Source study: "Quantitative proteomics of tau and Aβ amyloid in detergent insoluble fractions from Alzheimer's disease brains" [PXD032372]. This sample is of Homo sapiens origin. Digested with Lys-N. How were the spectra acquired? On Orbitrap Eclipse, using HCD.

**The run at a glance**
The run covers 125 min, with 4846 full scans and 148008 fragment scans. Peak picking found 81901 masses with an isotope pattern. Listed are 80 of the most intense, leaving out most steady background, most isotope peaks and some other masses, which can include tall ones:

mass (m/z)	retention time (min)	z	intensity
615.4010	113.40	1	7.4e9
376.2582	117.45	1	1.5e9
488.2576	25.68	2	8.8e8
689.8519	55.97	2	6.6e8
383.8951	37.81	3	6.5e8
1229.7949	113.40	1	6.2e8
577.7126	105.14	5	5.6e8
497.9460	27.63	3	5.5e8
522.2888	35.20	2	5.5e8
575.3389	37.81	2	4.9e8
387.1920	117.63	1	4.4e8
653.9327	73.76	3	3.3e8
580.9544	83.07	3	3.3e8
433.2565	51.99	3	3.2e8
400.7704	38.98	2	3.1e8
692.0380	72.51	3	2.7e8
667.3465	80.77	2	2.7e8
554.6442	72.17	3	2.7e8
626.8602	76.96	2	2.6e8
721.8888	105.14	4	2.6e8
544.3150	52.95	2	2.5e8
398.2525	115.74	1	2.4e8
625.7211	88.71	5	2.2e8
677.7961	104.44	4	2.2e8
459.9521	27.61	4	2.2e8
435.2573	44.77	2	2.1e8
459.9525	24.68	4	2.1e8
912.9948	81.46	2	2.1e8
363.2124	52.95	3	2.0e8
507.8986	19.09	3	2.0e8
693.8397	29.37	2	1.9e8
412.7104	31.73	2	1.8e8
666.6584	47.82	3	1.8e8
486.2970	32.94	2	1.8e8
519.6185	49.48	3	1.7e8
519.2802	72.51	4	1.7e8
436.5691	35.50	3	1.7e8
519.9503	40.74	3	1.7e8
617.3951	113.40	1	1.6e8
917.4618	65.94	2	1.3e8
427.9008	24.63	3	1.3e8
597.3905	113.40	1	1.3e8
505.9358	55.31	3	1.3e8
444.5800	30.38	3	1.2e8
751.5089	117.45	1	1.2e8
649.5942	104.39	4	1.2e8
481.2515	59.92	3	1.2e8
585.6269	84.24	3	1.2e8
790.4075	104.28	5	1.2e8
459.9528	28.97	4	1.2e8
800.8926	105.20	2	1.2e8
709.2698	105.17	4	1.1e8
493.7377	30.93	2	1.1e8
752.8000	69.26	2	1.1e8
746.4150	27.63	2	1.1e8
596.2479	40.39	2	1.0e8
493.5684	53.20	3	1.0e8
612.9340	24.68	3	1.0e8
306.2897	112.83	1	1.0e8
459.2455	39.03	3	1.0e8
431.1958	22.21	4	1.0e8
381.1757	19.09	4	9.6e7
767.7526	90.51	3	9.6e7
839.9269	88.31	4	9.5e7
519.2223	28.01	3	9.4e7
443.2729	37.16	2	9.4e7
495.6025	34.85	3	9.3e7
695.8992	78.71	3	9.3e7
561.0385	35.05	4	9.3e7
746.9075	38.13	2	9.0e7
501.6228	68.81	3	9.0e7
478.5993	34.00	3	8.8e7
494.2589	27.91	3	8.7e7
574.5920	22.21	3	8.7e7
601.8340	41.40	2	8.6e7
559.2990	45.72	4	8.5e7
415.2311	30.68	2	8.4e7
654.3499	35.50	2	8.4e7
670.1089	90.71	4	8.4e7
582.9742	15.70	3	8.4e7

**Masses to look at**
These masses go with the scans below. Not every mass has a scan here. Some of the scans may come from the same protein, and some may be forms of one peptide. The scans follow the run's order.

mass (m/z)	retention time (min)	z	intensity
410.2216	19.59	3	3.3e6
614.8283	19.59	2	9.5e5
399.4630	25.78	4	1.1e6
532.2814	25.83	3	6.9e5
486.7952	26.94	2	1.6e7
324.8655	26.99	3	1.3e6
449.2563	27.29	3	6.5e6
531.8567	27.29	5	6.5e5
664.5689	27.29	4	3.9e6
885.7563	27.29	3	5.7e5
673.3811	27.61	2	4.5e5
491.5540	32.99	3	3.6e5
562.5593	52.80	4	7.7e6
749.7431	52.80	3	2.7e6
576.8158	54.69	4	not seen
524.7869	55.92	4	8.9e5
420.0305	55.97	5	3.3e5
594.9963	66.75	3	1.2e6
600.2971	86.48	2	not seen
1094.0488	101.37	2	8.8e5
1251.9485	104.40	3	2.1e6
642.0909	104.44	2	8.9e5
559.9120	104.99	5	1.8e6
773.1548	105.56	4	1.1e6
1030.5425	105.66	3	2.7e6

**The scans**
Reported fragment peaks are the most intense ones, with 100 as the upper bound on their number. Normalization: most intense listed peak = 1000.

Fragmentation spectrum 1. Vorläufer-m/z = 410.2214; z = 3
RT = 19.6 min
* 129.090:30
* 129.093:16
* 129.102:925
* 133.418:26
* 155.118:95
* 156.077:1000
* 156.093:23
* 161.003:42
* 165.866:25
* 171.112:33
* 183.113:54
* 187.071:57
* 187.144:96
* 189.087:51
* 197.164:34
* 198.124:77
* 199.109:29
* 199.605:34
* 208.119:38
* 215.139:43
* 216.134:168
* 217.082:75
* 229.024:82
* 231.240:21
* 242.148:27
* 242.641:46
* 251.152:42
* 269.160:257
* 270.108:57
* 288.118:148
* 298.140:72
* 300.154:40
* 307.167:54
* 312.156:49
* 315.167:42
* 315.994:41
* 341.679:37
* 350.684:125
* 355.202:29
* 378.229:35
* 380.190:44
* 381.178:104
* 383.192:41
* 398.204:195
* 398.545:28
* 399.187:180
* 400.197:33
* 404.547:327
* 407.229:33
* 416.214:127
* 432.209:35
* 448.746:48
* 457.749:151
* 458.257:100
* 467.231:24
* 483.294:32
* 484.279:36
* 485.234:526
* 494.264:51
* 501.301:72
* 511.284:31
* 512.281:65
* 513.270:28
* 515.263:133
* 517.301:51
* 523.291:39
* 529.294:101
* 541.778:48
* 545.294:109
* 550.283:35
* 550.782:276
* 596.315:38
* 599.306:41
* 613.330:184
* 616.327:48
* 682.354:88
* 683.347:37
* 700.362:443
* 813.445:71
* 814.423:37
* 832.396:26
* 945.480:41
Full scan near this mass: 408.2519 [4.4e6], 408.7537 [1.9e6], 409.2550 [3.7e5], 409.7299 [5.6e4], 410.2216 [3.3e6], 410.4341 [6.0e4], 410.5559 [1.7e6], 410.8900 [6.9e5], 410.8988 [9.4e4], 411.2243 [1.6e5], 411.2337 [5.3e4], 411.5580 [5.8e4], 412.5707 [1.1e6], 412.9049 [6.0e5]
Sequences that fit:
  KADTISKSELH, very strong, 99%
Peaks accounted for: {"156.077": "y1", "485.234": "y4", "700.362": "y6", "404.547": "p-NH3^3+", "550.782": "y10^2+", "269.160": "y2", "398.204": "y3", "613.330": "y5", "399.187": "b4-NH3", "216.134": "int SK", "457.749": "y8^2+", "288.118": "int ADT", "515.263": "y9^2+", "416.214": "b4", "350.684": "y6^2+", "529.294": "b5", "458.257": "int KSEL", "187.144": "int TI-CO", "682.354": "y6-H2O", "198.124": "int SK-H2O", "217.082": "int DT", "501.301": "a5", "298.140": "b3-NH3", "813.445": "y7", "187.071": "int AD", "270.108": "int ADT-H2O", "307.167": "y5^2+", "183.113": "b2-NH3", "189.087": "int DT-CO", "541.778": "y10-H2O^2+", "616.327": "b6", "448.746": "y8-H2O^2+", "380.190": "y3-H2O", "215.139": "int TI", "251.152": "y2-H2O", "315.167": "b3", "599.306": "b6-NH3", "300.154": "b6-NH3^2+", "341.679": "y6-H2O^2+", "814.423": "b8-NH3", "432.209": "int SKSE", "199.605": "y3^2+", "407.229": "y7^2+", "511.284": "b5-H2O"}

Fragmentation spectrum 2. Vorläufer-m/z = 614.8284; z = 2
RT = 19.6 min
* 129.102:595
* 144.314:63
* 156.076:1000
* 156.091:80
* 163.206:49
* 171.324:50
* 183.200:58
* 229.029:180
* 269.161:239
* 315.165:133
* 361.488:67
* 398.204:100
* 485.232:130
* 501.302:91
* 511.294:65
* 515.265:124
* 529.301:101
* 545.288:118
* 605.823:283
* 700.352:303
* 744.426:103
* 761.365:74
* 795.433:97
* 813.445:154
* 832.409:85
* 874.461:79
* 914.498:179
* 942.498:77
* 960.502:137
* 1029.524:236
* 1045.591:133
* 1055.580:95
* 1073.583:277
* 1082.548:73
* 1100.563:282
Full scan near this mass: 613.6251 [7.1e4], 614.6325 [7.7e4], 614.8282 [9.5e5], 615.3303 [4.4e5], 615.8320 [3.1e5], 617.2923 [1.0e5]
The same neutral mass as scan 1, at another charge and at about the same time. Recurring here: that scan's b5, y1, y2, y3, y4, y6, y7 and y9^2+.
Sequences that fit:
  KADTISKSELH, very strong, 99%
Peaks accounted for: {"156.076": "y1", "700.352": "y6", "605.823": "p-H2O^2+", "1100.563": "y10", "1073.583": "b10", "269.161": "y2", "1029.524": "y9", "914.498": "y8", "813.445": "y7", "960.502": "b9", "1045.591": "a10", "315.165": "b3", "485.232": "y4", "515.265": "y9^2+", "744.426": "b7", "529.301": "b5", "398.204": "y3", "795.433": "y7-H2O", "1055.580": "b10-H2O", "501.302": "a5", "942.498": "b9-H2O", "1082.548": "y10-H2O", "511.294": "b5-H2O"}

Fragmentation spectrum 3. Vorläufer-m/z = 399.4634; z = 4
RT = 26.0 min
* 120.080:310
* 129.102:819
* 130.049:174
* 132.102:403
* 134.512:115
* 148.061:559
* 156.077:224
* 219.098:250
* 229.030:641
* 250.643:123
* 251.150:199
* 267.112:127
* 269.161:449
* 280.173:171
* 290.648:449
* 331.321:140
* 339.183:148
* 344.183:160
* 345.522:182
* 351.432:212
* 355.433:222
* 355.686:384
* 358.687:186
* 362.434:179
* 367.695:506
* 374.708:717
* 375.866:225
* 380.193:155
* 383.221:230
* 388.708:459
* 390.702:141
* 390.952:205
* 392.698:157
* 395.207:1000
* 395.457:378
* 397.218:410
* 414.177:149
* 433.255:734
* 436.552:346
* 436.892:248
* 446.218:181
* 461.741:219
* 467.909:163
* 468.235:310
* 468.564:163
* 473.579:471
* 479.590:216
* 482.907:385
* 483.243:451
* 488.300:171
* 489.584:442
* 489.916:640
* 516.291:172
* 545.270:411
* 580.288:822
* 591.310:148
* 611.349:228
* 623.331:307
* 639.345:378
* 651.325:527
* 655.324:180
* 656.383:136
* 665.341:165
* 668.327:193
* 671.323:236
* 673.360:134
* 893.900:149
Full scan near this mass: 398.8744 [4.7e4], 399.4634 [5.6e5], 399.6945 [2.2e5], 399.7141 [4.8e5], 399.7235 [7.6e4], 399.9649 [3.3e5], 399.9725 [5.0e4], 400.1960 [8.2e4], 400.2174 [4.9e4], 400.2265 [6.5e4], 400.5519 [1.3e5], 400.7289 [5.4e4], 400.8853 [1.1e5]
Sequences that fit:
  KERELHEKFEHL, very strong, 99%
Peaks accounted for: {"395.207": "p-NH3^4+", "489.916": "y11^3+ isotope", "388.708": "b6-NH3^2+", "269.161": "y2", "489.584": "y11^3+", "545.270": "y4", "397.218": "b6^2+", "132.102": "y1", "395.457": "p-NH3^4+ isotope", "639.345": "b5-NH3", "120.080": "immonium F", "461.741": "b7^2+", "251.150": "y2-H2O", "655.324": "b10-NH3^2+", "392.698": "y6-H2O^2+", "380.193": "y3-H2O", "414.177": "int FEH", "591.310": "y9^2+", "656.383": "b5", "673.360": "y5"}

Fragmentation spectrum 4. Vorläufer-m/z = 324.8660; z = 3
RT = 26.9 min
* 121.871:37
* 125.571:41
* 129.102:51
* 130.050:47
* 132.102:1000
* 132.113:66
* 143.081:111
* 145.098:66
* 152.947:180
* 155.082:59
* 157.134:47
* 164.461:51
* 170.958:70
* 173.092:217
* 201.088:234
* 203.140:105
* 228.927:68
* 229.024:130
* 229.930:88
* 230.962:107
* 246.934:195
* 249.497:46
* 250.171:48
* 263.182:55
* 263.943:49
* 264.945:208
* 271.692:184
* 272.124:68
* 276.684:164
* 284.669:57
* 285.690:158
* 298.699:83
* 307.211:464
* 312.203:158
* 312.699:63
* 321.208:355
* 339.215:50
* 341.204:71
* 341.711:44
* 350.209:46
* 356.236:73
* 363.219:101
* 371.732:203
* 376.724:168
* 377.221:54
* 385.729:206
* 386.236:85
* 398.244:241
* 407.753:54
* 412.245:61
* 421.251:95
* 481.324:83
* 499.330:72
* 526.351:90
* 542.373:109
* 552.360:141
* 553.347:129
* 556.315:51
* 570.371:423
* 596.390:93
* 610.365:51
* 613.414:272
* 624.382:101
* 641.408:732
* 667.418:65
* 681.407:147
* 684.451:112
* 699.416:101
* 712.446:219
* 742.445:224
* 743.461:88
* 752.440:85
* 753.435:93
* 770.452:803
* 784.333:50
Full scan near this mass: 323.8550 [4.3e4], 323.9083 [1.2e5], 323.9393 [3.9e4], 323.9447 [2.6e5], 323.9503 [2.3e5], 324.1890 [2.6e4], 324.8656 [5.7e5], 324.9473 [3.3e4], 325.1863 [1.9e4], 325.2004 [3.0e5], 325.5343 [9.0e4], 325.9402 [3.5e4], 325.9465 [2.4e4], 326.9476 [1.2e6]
Sequences that fit:
  KRITAAEAL, very strong, 99%
Peaks accounted for: {"132.102": "y1", "770.452": "b7", "641.408": "b6", "570.371": "b5", "321.208": "b6^2+", "613.414": "a6", "201.088": "int AE", "173.092": "int TA", "385.729": "b7^2+", "376.724": "b7-H2O^2+", "276.684": "b5-H2O^2+", "285.690": "b5^2+", "312.203": "b6-H2O^2+", "552.360": "b5-H2O", "553.347": "b5-NH3", "143.081": "int AA", "542.373": "a5", "203.140": "y2", "624.382": "b6-NH3", "421.251": "b8^2+", "752.440": "b7-H2O", "481.324": "b4-H2O", "499.330": "b4", "272.124": "int AAE", "145.098": "int TA-CO", "412.245": "b8-H2O^2+", "155.082": "int TA-H2O", "250.171": "b4^2+"}

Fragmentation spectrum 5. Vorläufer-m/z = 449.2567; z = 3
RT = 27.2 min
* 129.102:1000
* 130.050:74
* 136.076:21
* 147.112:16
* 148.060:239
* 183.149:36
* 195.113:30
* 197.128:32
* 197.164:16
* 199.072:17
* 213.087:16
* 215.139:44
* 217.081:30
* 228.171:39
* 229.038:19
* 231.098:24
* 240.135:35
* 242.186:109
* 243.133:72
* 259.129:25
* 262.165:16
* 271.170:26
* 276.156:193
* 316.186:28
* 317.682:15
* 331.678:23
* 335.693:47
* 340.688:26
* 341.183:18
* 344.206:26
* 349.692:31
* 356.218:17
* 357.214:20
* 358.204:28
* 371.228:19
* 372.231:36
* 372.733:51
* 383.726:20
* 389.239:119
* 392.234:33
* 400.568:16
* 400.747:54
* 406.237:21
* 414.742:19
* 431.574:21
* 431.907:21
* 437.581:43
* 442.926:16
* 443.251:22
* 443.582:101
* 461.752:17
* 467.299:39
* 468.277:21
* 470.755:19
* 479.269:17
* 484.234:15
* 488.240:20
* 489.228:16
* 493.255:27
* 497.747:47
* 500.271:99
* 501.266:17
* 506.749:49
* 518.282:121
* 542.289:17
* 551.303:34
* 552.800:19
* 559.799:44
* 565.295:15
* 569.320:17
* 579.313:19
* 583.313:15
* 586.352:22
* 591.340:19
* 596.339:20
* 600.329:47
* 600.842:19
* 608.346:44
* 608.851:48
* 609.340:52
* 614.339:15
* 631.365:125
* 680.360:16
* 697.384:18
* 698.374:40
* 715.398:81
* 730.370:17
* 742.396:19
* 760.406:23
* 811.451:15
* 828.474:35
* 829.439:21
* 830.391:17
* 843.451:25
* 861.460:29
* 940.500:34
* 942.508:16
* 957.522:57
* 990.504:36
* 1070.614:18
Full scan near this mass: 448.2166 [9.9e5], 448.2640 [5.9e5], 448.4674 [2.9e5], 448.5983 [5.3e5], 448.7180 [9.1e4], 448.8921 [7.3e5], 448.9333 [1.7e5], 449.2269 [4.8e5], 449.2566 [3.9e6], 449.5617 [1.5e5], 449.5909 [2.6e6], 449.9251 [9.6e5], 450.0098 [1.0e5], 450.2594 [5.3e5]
Sequences that fit:
  KVKETELELKE, very strong, 99%
Peaks accounted for: {"148.060": "y1", "276.156": "y2", "631.365": "y5", "518.282": "y4", "389.239": "y3", "242.186": "int LK", "443.582": "p-NH3^3+", "500.271": "y4-H2O", "715.398": "b6", "130.050": "y1-H2O", "243.133": "int EL", "957.522": "b8", "609.340": "y10^2+", "600.329": "y10-H2O^2+", "215.139": "int EL-CO", "559.799": "y9^2+", "698.374": "b6-NH3", "467.299": "b4-H2O", "228.171": "b2", "990.504": "y8", "828.474": "b7", "940.500": "b8-NH3", "349.692": "b6-NH3^2+", "861.460": "y7", "316.186": "y5^2+", "358.204": "b6^2+", "259.129": "y2-NH3", "843.451": "y7-H2O", "231.098": "int ET", "760.406": "y6", "443.251": "p-H2O^3+", "586.352": "b5", "406.237": "b7-NH3^2+", "468.277": "b4-NH3", "357.214": "int VKE", "371.228": "y3-H2O", "470.755": "b8-NH3^2+", "414.742": "b7^2+", "742.396": "y6-H2O", "591.340": "b10-NH3^2+", "697.384": "b6-H2O", "1070.614": "b9", "569.320": "b5-NH3", "356.218": "int LEL", "479.269": "b8^2+", "213.087": "int ET-H2O", "811.451": "b7-NH3", "614.339": "y5-NH3"}

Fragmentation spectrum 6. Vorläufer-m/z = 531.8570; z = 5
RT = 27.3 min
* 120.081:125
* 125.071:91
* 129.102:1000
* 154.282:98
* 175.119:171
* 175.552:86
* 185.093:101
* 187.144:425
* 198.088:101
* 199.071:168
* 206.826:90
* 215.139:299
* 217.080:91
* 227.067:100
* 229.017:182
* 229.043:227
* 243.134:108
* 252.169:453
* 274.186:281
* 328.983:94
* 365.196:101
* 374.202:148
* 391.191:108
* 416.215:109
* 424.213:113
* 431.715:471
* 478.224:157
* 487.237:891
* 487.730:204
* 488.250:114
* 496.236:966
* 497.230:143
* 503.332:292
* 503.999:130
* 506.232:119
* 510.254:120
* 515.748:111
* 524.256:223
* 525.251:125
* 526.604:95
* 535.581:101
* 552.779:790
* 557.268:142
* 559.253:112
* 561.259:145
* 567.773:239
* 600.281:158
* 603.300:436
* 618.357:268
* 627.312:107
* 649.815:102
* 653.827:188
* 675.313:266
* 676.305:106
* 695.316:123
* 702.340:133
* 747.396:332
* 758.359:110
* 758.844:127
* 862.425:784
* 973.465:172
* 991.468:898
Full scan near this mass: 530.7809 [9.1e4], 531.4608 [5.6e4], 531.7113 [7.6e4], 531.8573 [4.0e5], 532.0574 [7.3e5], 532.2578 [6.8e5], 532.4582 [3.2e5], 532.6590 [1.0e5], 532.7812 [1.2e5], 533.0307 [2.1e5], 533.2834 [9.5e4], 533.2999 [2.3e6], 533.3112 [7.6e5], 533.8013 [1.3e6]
Sequences that fit:
  KSDGVKESSESTNTTIEDEDTKVR, very strong, 99%
Peaks accounted for: {"496.236": "y8^2+", "991.468": "y8", "487.237": "y8-H2O^2+", "552.779": "y9^2+", "862.425": "y7", "431.715": "y7^2+", "252.169": "y4^2+", "603.300": "y10^2+", "187.144": "int TI-CO", "747.396": "y6", "215.139": "int TI", "503.332": "y4", "274.186": "y2", "618.357": "y5", "675.313": "b13^2+", "567.773": "b11^2+", "524.256": "b10^2+", "487.730": "y8-NH3^2+", "653.827": "y11^2+", "973.465": "y8-H2O", "175.119": "y1", "199.071": "int ES-H2O", "374.202": "y6^2+", "702.340": "y12-NH3^2+", "559.253": "b11-NH3^2+", "416.215": "b8^2+", "243.134": "int IE", "365.196": "y6-H2O^2+", "217.080": "int ES"}

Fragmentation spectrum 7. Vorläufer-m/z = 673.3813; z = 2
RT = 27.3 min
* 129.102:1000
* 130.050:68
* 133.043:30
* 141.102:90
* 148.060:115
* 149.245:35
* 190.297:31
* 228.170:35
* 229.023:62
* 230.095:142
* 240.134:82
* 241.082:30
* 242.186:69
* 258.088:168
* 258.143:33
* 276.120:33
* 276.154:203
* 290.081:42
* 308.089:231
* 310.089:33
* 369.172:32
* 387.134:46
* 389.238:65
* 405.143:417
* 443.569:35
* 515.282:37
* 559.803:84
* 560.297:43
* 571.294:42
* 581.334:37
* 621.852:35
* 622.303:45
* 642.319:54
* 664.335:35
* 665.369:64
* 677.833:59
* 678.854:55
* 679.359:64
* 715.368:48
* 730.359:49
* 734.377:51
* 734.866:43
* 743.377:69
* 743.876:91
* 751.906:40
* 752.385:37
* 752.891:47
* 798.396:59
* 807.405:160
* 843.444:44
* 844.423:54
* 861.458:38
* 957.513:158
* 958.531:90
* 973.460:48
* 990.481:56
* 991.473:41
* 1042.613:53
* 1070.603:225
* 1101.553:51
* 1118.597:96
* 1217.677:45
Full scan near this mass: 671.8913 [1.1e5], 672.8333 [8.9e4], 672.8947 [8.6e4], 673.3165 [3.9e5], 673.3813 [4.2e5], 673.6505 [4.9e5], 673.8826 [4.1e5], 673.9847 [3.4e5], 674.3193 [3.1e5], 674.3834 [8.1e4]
The same neutral mass as scan 5, in a different charge state and at about the same time. The peaks in common include scan 5's b8, b9, y1, y2, y3, y7, y8 and y9^2+.
Sequences that fit:
  KVKETELELKE, very strong, 99%
Peaks accounted for: {"1070.603": "b9", "276.154": "y2", "957.513": "b8", "148.060": "y1", "1118.597": "y9", "559.803": "y9^2+", "743.377": "y6-NH3", "130.050": "y1-H2O", "389.238": "y3", "990.481": "y8", "844.423": "y7-NH3", "1042.613": "a9", "1101.553": "y9-NH3", "973.460": "y8-NH3", "1217.677": "y10", "843.444": "y7-H2O", "861.458": "y7", "228.170": "b2", "258.143": "y2-H2O"}

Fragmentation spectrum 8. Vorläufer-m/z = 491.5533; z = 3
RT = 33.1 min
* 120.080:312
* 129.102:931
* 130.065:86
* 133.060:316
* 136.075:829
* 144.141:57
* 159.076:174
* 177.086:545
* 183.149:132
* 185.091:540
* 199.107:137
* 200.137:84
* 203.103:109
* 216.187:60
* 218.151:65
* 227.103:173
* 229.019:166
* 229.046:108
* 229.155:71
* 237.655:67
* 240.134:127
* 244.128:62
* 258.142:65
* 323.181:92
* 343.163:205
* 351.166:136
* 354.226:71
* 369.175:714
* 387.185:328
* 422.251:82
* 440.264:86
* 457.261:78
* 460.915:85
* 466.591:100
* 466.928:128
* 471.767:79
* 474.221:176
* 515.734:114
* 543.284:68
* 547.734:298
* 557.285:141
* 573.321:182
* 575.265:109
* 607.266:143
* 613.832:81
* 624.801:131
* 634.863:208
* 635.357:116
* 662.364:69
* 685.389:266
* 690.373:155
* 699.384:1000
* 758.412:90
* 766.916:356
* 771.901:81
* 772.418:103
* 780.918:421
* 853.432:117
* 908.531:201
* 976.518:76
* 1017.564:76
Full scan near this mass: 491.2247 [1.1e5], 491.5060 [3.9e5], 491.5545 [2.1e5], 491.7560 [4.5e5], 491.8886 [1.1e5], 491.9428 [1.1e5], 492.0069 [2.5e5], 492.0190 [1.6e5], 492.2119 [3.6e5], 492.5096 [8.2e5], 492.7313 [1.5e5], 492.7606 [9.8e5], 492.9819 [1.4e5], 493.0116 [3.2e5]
Sequences that fit:
  KEEEM[Oxidation]RQM[Oxidation]FVN, moderate, 75%
  anything else, very weak, 25%
Peaks accounted for: {"369.175": "b3-H2O", "185.091": "b3-H2O^2+", "387.185": "b3", "133.060": "y1", "120.080": "immonium F", "547.734": "b8^2+", "474.221": "b7^2+", "240.134": "b2-H2O", "258.142": "b2"}

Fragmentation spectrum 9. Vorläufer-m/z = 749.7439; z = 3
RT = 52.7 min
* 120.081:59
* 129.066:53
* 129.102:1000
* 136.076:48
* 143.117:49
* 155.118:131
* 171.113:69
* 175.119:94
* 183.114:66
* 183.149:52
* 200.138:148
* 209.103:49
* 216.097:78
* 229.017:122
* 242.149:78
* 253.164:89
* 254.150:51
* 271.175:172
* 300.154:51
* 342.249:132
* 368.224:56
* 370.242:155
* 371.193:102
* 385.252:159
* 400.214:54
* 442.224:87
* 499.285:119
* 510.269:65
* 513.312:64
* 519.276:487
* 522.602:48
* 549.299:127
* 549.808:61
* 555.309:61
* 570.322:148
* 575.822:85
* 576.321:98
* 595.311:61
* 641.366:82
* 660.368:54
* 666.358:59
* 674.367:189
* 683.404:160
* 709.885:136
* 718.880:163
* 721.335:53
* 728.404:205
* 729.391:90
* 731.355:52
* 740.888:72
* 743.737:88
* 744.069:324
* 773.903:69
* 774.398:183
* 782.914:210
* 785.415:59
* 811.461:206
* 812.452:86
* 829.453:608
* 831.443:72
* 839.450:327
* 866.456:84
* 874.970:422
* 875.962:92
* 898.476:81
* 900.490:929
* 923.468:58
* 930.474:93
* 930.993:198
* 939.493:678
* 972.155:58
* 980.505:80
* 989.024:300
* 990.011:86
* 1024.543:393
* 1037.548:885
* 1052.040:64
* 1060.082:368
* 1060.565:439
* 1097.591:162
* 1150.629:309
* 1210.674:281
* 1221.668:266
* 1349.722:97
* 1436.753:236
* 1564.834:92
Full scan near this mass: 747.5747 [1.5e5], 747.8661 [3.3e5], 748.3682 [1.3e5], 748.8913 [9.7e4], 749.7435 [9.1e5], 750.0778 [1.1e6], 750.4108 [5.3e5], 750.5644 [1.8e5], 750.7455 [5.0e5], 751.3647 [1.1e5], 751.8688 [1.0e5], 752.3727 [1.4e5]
Sequences that fit:
  KAAVEALQSQALHATSQQPLR, very strong, 99%
Peaks accounted for: {"900.490": "y8", "1037.548": "y9", "939.493": "y17^2+", "829.453": "y7", "519.276": "y9^2+", "874.970": "y16^2+", "1024.543": "y19^2+", "839.450": "y15^2+", "744.069": "p-NH3^3+", "1150.629": "y10", "989.024": "y18^2+", "1210.674": "b12", "1221.668": "y11", "1436.753": "y13", "782.914": "y14^2+", "811.461": "b8", "728.404": "y6", "674.367": "b13^2+", "774.398": "y14-NH3^2+", "271.175": "b3", "718.880": "y13^2+", "1097.591": "b11", "683.404": "b7", "385.252": "y3", "370.242": "b4", "570.322": "b6", "200.138": "b2", "709.885": "b14^2+", "342.249": "a4", "549.299": "b11^2+", "499.285": "b5", "371.193": "int AAVE", "576.321": "y10^2+ isotope", "1349.722": "y12", "175.119": "y1", "930.474": "y17-H2O^2+", "253.164": "b3-H2O", "743.737": "p-H2O^3+", "442.224": "int EALQ", "575.822": "y10^2+", "866.456": "y16-NH3^2+", "641.366": "y5", "980.505": "b19^2+", "242.149": "int LQ", "216.097": "int QS", "171.113": "int AV", "773.903": "y14-H2O^2+", "183.114": "b2-NH3", "510.269": "y9-H2O^2+", "513.312": "y4", "666.358": "y12-H2O^2+", "923.468": "b18-NH3^2+", "368.224": "y3-NH3", "400.214": "int ALQS", "300.154": "int AVE", "254.150": "b3-NH3", "143.117": "int AV-CO", "209.103": "int HA"}

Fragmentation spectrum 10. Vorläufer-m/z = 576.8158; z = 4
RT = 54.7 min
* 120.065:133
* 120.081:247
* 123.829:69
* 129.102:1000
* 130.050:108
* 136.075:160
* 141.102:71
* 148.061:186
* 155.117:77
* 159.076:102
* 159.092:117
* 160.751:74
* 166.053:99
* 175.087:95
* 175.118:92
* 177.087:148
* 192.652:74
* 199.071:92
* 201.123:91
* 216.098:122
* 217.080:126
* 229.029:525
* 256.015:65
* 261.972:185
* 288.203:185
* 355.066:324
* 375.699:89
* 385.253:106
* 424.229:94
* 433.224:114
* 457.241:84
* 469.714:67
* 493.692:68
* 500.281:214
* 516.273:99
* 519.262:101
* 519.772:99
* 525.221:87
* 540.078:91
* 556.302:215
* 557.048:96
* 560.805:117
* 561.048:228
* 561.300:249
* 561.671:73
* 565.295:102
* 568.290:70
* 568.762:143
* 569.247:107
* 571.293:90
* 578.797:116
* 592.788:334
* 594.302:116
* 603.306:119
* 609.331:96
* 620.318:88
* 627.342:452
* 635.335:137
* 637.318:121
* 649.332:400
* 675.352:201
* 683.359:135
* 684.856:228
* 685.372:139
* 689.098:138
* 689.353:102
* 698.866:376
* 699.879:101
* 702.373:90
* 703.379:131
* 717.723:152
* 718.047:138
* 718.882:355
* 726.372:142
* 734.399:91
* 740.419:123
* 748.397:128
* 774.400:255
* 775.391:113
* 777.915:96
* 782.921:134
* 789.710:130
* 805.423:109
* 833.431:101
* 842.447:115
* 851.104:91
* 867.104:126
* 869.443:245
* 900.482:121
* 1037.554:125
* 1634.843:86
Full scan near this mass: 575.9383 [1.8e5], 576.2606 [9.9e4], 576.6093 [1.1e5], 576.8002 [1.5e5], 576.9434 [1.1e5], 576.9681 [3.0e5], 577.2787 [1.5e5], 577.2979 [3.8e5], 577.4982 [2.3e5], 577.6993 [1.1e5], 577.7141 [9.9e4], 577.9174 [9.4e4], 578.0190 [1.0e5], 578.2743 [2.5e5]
Relative to scan 9, this peptide measures about 57.02 Da heavier. Recurring here: that scan's y1, y3, y8, y9, y13^2+ and y14^2+. Shifted by that mass: scan 9's b5 to 556.302, b6 to 627.342, b7 to 740.419.
Sequences that fit:
  KAAVE[Carbamidomethyl]ALQSQALHATSQQPLR, weak, 60%
  [Carbamidomethyl]-KAAVEALQSQALHATSQQPLR, very weak, 5%
  anything else, very weak, 35%
Peaks accounted for (best match): {"627.342": "b6", "718.882": "y13^2+", "774.400": "y14-NH3^2+", "556.302": "b5", "288.203": "y2", "782.921": "y14^2+", "1037.554": "y9", "740.419": "b7", "900.482": "y8", "385.253": "y3", "609.331": "b6-H2O", "175.118": "y1", "702.373": "y19^3+"}

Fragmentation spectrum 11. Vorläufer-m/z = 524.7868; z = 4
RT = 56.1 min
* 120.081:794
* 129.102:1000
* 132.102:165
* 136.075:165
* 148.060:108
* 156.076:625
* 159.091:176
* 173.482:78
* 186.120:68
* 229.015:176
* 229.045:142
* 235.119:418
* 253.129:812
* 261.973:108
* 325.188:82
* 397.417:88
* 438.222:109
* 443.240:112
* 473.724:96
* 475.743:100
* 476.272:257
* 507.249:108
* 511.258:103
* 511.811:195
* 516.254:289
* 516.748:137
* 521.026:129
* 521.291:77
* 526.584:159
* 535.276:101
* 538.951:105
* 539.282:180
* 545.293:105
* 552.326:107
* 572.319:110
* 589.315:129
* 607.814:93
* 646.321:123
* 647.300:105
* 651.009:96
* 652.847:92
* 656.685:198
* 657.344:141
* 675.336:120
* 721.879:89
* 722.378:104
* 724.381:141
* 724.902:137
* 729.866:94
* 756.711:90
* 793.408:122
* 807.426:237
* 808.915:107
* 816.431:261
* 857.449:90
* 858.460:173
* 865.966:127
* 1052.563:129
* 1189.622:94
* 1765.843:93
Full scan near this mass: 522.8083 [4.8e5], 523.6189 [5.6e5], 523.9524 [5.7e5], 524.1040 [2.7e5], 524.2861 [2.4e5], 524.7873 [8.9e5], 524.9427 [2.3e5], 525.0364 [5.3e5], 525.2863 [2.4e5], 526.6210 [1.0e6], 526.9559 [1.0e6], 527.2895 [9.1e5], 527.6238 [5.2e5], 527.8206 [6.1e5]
Sequences that fit:
  KWQIVHFHRSGAPSVLPH, strong, 90%
Peaks accounted for: {"253.129": "y2", "120.081": "immonium F", "156.076": "y1", "235.119": "y2-H2O", "816.431": "b14^2+", "807.426": "b14-H2O^2+", "656.685": "y17^3+", "159.091": "immonium W", "724.381": "b12^2+", "865.966": "b15^2+", "443.240": "b3", "438.222": "int HRSG", "652.847": "y12^2+", "857.449": "b15-NH3^2+", "325.188": "y6^2+"}

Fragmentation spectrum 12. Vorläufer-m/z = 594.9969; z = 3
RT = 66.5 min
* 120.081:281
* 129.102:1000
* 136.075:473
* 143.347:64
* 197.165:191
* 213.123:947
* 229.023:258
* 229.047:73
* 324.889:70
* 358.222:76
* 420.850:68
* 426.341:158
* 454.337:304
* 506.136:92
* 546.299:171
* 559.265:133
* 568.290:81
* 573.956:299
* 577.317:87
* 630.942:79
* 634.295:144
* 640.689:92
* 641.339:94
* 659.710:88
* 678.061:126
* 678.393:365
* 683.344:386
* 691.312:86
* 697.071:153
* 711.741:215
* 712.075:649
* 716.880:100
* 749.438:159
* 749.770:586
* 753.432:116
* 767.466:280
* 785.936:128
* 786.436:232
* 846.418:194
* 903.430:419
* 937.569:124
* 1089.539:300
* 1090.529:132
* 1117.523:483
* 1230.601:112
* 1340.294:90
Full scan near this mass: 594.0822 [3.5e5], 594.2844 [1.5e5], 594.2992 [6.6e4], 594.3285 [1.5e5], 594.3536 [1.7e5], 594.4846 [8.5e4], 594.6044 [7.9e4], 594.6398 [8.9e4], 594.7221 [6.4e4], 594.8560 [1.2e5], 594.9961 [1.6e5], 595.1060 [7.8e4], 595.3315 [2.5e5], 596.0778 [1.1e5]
Sequences that fit:
  KLVIPSELGYGERGAPP, strong, 90%
Peaks accounted for: {"213.123": "y2", "136.075": "immonium Y", "903.430": "y9", "683.344": "y7", "454.337": "b4", "767.466": "b7", "786.436": "b15^2+ isotope", "846.418": "y8", "426.341": "a4", "785.936": "b15^2+", "937.569": "b9"}

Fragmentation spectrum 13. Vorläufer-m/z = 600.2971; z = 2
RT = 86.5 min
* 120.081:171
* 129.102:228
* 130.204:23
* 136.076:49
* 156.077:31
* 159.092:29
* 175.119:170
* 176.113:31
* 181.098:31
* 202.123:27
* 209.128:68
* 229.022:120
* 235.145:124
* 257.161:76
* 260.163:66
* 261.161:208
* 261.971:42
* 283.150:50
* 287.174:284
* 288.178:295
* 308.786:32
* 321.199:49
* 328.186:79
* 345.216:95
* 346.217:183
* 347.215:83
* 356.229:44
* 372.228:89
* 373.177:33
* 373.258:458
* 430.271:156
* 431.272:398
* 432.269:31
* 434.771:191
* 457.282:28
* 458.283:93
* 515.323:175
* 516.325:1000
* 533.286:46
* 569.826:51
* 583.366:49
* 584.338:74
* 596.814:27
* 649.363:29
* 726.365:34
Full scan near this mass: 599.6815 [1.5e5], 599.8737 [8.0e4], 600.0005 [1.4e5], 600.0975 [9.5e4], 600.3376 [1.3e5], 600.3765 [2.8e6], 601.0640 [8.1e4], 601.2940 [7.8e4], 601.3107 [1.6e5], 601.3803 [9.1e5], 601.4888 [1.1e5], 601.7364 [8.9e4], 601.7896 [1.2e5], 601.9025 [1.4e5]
Sequences that fit: no confident match

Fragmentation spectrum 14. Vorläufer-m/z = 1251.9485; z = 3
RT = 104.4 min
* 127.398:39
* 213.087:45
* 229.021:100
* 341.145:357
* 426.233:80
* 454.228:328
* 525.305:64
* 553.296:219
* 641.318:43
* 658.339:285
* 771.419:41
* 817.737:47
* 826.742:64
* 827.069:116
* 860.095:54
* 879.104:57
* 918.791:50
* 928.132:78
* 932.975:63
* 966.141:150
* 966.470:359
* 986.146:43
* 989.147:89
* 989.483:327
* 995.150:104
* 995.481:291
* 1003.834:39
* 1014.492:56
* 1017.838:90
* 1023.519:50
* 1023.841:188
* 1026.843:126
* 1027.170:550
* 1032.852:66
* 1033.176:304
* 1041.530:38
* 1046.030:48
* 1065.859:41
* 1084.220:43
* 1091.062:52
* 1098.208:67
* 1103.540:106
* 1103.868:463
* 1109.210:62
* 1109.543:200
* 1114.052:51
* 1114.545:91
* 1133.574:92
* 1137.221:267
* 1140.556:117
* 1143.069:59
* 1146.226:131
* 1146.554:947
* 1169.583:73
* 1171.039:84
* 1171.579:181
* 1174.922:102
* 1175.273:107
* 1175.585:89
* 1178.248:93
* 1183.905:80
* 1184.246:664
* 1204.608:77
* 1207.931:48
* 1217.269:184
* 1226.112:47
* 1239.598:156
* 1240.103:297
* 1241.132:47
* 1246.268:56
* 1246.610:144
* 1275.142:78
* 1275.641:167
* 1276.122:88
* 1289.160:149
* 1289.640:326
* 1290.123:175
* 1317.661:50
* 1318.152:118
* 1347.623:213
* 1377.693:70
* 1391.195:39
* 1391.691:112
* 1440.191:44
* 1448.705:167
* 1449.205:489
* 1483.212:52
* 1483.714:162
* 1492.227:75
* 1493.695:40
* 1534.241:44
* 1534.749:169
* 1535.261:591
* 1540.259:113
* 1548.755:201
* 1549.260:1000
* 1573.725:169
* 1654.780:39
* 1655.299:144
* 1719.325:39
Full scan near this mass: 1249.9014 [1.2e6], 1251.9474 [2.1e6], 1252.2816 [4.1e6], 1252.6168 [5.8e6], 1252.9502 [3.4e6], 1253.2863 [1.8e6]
Sequences that fit:
  [Acetyl]-AATDLERFSNAEPEPRSLSLGGHVGFDSLPDQLVS, strong, 90%
Peaks accounted for: {"1449.205": "b27^2+ isotope", "1240.103": "b23^2+ isotope", "658.339": "y6", "1347.623": "b12", "1548.755": "b29^2+", "1573.725": "b14", "1448.705": "b27^2+", "1483.714": "b28-NH3^2+", "1239.598": "b23^2+", "1289.160": "b24^2+", "1246.610": "p-NH3^3+ isotope", "1318.152": "b25^2+ isotope", "1540.259": "b29-NH3^2+", "1391.691": "b26^2+ isotope", "1103.540": "y10-NH3", "1133.574": "b21-H2O^2+", "1114.545": "b20^2+ isotope", "1492.227": "b28^2+", "1246.268": "p-NH3^3+", "1091.062": "y21^2+", "1483.212": "b28-H2O^2+", "1114.052": "b20^2+", "1317.661": "b25^2+", "1440.191": "b27-NH3^2+", "641.318": "y6-NH3", "771.419": "y7", "1391.195": "b26^2+", "1654.780": "b31^2+"}

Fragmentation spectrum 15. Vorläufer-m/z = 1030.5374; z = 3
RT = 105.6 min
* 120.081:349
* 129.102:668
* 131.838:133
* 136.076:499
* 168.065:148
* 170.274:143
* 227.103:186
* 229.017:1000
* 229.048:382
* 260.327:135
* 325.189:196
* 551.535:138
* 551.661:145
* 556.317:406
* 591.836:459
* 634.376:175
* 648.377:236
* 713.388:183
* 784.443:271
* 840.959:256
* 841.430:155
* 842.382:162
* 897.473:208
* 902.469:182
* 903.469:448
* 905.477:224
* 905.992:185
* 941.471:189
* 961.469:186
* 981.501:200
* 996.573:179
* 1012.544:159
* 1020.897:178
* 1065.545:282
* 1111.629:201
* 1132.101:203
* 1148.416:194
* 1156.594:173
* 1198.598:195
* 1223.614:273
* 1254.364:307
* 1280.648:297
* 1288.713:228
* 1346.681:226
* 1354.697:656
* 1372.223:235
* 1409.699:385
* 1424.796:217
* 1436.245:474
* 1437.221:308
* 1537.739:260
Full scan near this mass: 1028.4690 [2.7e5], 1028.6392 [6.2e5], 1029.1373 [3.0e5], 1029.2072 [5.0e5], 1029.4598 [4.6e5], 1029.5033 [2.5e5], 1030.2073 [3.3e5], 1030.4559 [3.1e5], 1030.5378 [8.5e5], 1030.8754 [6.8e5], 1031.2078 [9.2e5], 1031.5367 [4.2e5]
Sequences that fit:
  KRTPMGIVLDALEQQEEGINRLTDYIS, strong, 90%
Peaks accounted for: {"1354.697": "b24^2+", "136.076": "immonium Y", "1436.245": "b25^2+", "591.836": "b11^2+", "556.317": "b10^2+", "1409.699": "y12", "1280.648": "y11", "784.443": "b7", "1537.739": "y13", "840.959": "b15^2+", "648.377": "b12^2+", "905.477": "b16^2+", "1424.796": "b13", "1111.629": "b10", "981.501": "y8"}

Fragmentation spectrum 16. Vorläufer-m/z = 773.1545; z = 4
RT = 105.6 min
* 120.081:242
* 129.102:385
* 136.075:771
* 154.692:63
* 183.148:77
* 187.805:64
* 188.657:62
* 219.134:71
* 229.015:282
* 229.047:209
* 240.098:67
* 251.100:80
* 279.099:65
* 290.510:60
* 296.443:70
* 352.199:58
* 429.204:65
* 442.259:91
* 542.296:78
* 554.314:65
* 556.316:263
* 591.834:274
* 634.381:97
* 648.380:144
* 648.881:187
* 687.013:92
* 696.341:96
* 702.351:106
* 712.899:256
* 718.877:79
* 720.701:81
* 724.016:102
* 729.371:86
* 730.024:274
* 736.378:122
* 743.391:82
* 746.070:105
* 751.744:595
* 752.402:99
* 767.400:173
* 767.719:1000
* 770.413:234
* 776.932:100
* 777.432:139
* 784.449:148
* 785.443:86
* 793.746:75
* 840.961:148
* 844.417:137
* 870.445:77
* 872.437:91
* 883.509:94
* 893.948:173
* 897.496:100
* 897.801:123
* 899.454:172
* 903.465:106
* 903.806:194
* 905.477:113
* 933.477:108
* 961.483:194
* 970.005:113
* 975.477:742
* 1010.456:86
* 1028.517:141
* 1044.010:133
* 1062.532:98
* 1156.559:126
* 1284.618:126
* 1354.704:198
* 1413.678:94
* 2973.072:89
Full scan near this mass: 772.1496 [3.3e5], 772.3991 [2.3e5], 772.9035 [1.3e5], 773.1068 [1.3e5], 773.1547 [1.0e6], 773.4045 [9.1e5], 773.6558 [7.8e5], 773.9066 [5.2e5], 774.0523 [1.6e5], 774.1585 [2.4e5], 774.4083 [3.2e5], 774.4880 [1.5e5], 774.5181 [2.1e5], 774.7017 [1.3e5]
The same neutral mass as scan 15, in a different charge state and at about the same time. Recurring here: that scan's b7, b10^2+, b11^2+, b12^2+, b15^2+, b16^2+ and b24^2+.
Sequences that fit:
  KRTPMGIVLDALEQQEEGINRLTDYIS, very strong, 99%
Peaks accounted for: {"136.075": "immonium Y", "591.834": "b11^2+", "556.316": "b10^2+", "712.899": "b13^2+", "1354.704": "b24^2+", "903.806": "b24^3+ isotope", "961.483": "b17-NH3^2+", "648.881": "b12^2+ isotope", "784.449": "b7", "840.961": "b15^2+", "648.380": "b12^2+", "777.432": "b14^2+ isotope", "970.005": "b17^2+", "905.477": "b16^2+", "903.465": "b24^3+", "776.932": "b14^2+", "696.341": "y12-H2O^2+", "883.509": "b8", "442.259": "b8^2+", "793.746": "b21^3+", "219.134": "y2"}

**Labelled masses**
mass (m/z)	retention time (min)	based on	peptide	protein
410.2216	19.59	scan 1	KADTISKSELH	SEPTIN8
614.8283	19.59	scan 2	KADTISKSELH	SEPTIN8
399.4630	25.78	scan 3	KERELHEKFEHL	SEPTIN8
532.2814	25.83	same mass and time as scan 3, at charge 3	KERELHEKFEHL	SEPTIN8
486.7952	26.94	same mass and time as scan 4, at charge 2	KRITAAEAL	CAMK2A
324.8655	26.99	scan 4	KRITAAEAL	CAMK2A
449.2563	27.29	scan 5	KVKETELELKE	SEPTIN8
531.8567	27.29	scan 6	KSDGVKESSESTNTTIEDEDTKVR	CAMK2A
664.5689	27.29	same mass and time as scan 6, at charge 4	KSDGVKESSESTNTTIEDEDTKVR	CAMK2A
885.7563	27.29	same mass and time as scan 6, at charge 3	KSDGVKESSESTNTTIEDEDTKVR	CAMK2A
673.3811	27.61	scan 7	KVKETELELKE	SEPTIN8
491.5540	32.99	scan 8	KEEEM[Oxidation]RQM[Oxidation]FVN (uncertain)	SEPTIN8, if the peptide is right
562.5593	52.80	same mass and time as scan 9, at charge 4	KAAVEALQSQALHATSQQPLR	SEPTIN8
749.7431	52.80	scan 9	KAAVEALQSQALHATSQQPLR	SEPTIN8
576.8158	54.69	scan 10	KAAVE[Carbamidomethyl]ALQSQALHATSQQPLR (uncertain)	SEPTIN8, if the peptide is right
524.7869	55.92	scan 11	KWQIVHFHRSGAPSVLPH	CAMK2A
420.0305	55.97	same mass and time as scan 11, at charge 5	KWQIVHFHRSGAPSVLPH	CAMK2A
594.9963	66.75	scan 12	KLVIPSELGYGERGAPP	FKBP2
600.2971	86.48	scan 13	no label	-
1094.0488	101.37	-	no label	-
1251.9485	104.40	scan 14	[Acetyl]-AATDLERFSNAEPEPRSLSLGGHVGFDSLPDQLVS	SEPTIN8
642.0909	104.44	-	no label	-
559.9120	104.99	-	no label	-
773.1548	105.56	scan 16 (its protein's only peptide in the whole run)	KRTPMGIVLDALEQQEEGINRLTDYIS	ARL6IP5 (rests on one peptide)
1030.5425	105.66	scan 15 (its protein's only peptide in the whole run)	KRTPMGIVLDALEQQEEGINRLTDYIS	ARL6IP5 (rests on one peptide)

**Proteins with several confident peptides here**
- Scans 1, 2, 3, 5, 7, 9 and 14: 5 peptides of Septin-8 (SEPTIN8, Q92599). These scans cover residues 2-36, 187-197, 351-373 and 402-422 of its 483 residues. Scans 8 and 10 may belong here too.
- Scans 4, 6 and 11: 3 peptides of Calcium/calmodulin-dependent protein kinase type II subunit alpha (CAMK2A, Q9UQM7). These scans cover residues 258-266, 323-346 and 461-478 of its 478 residues.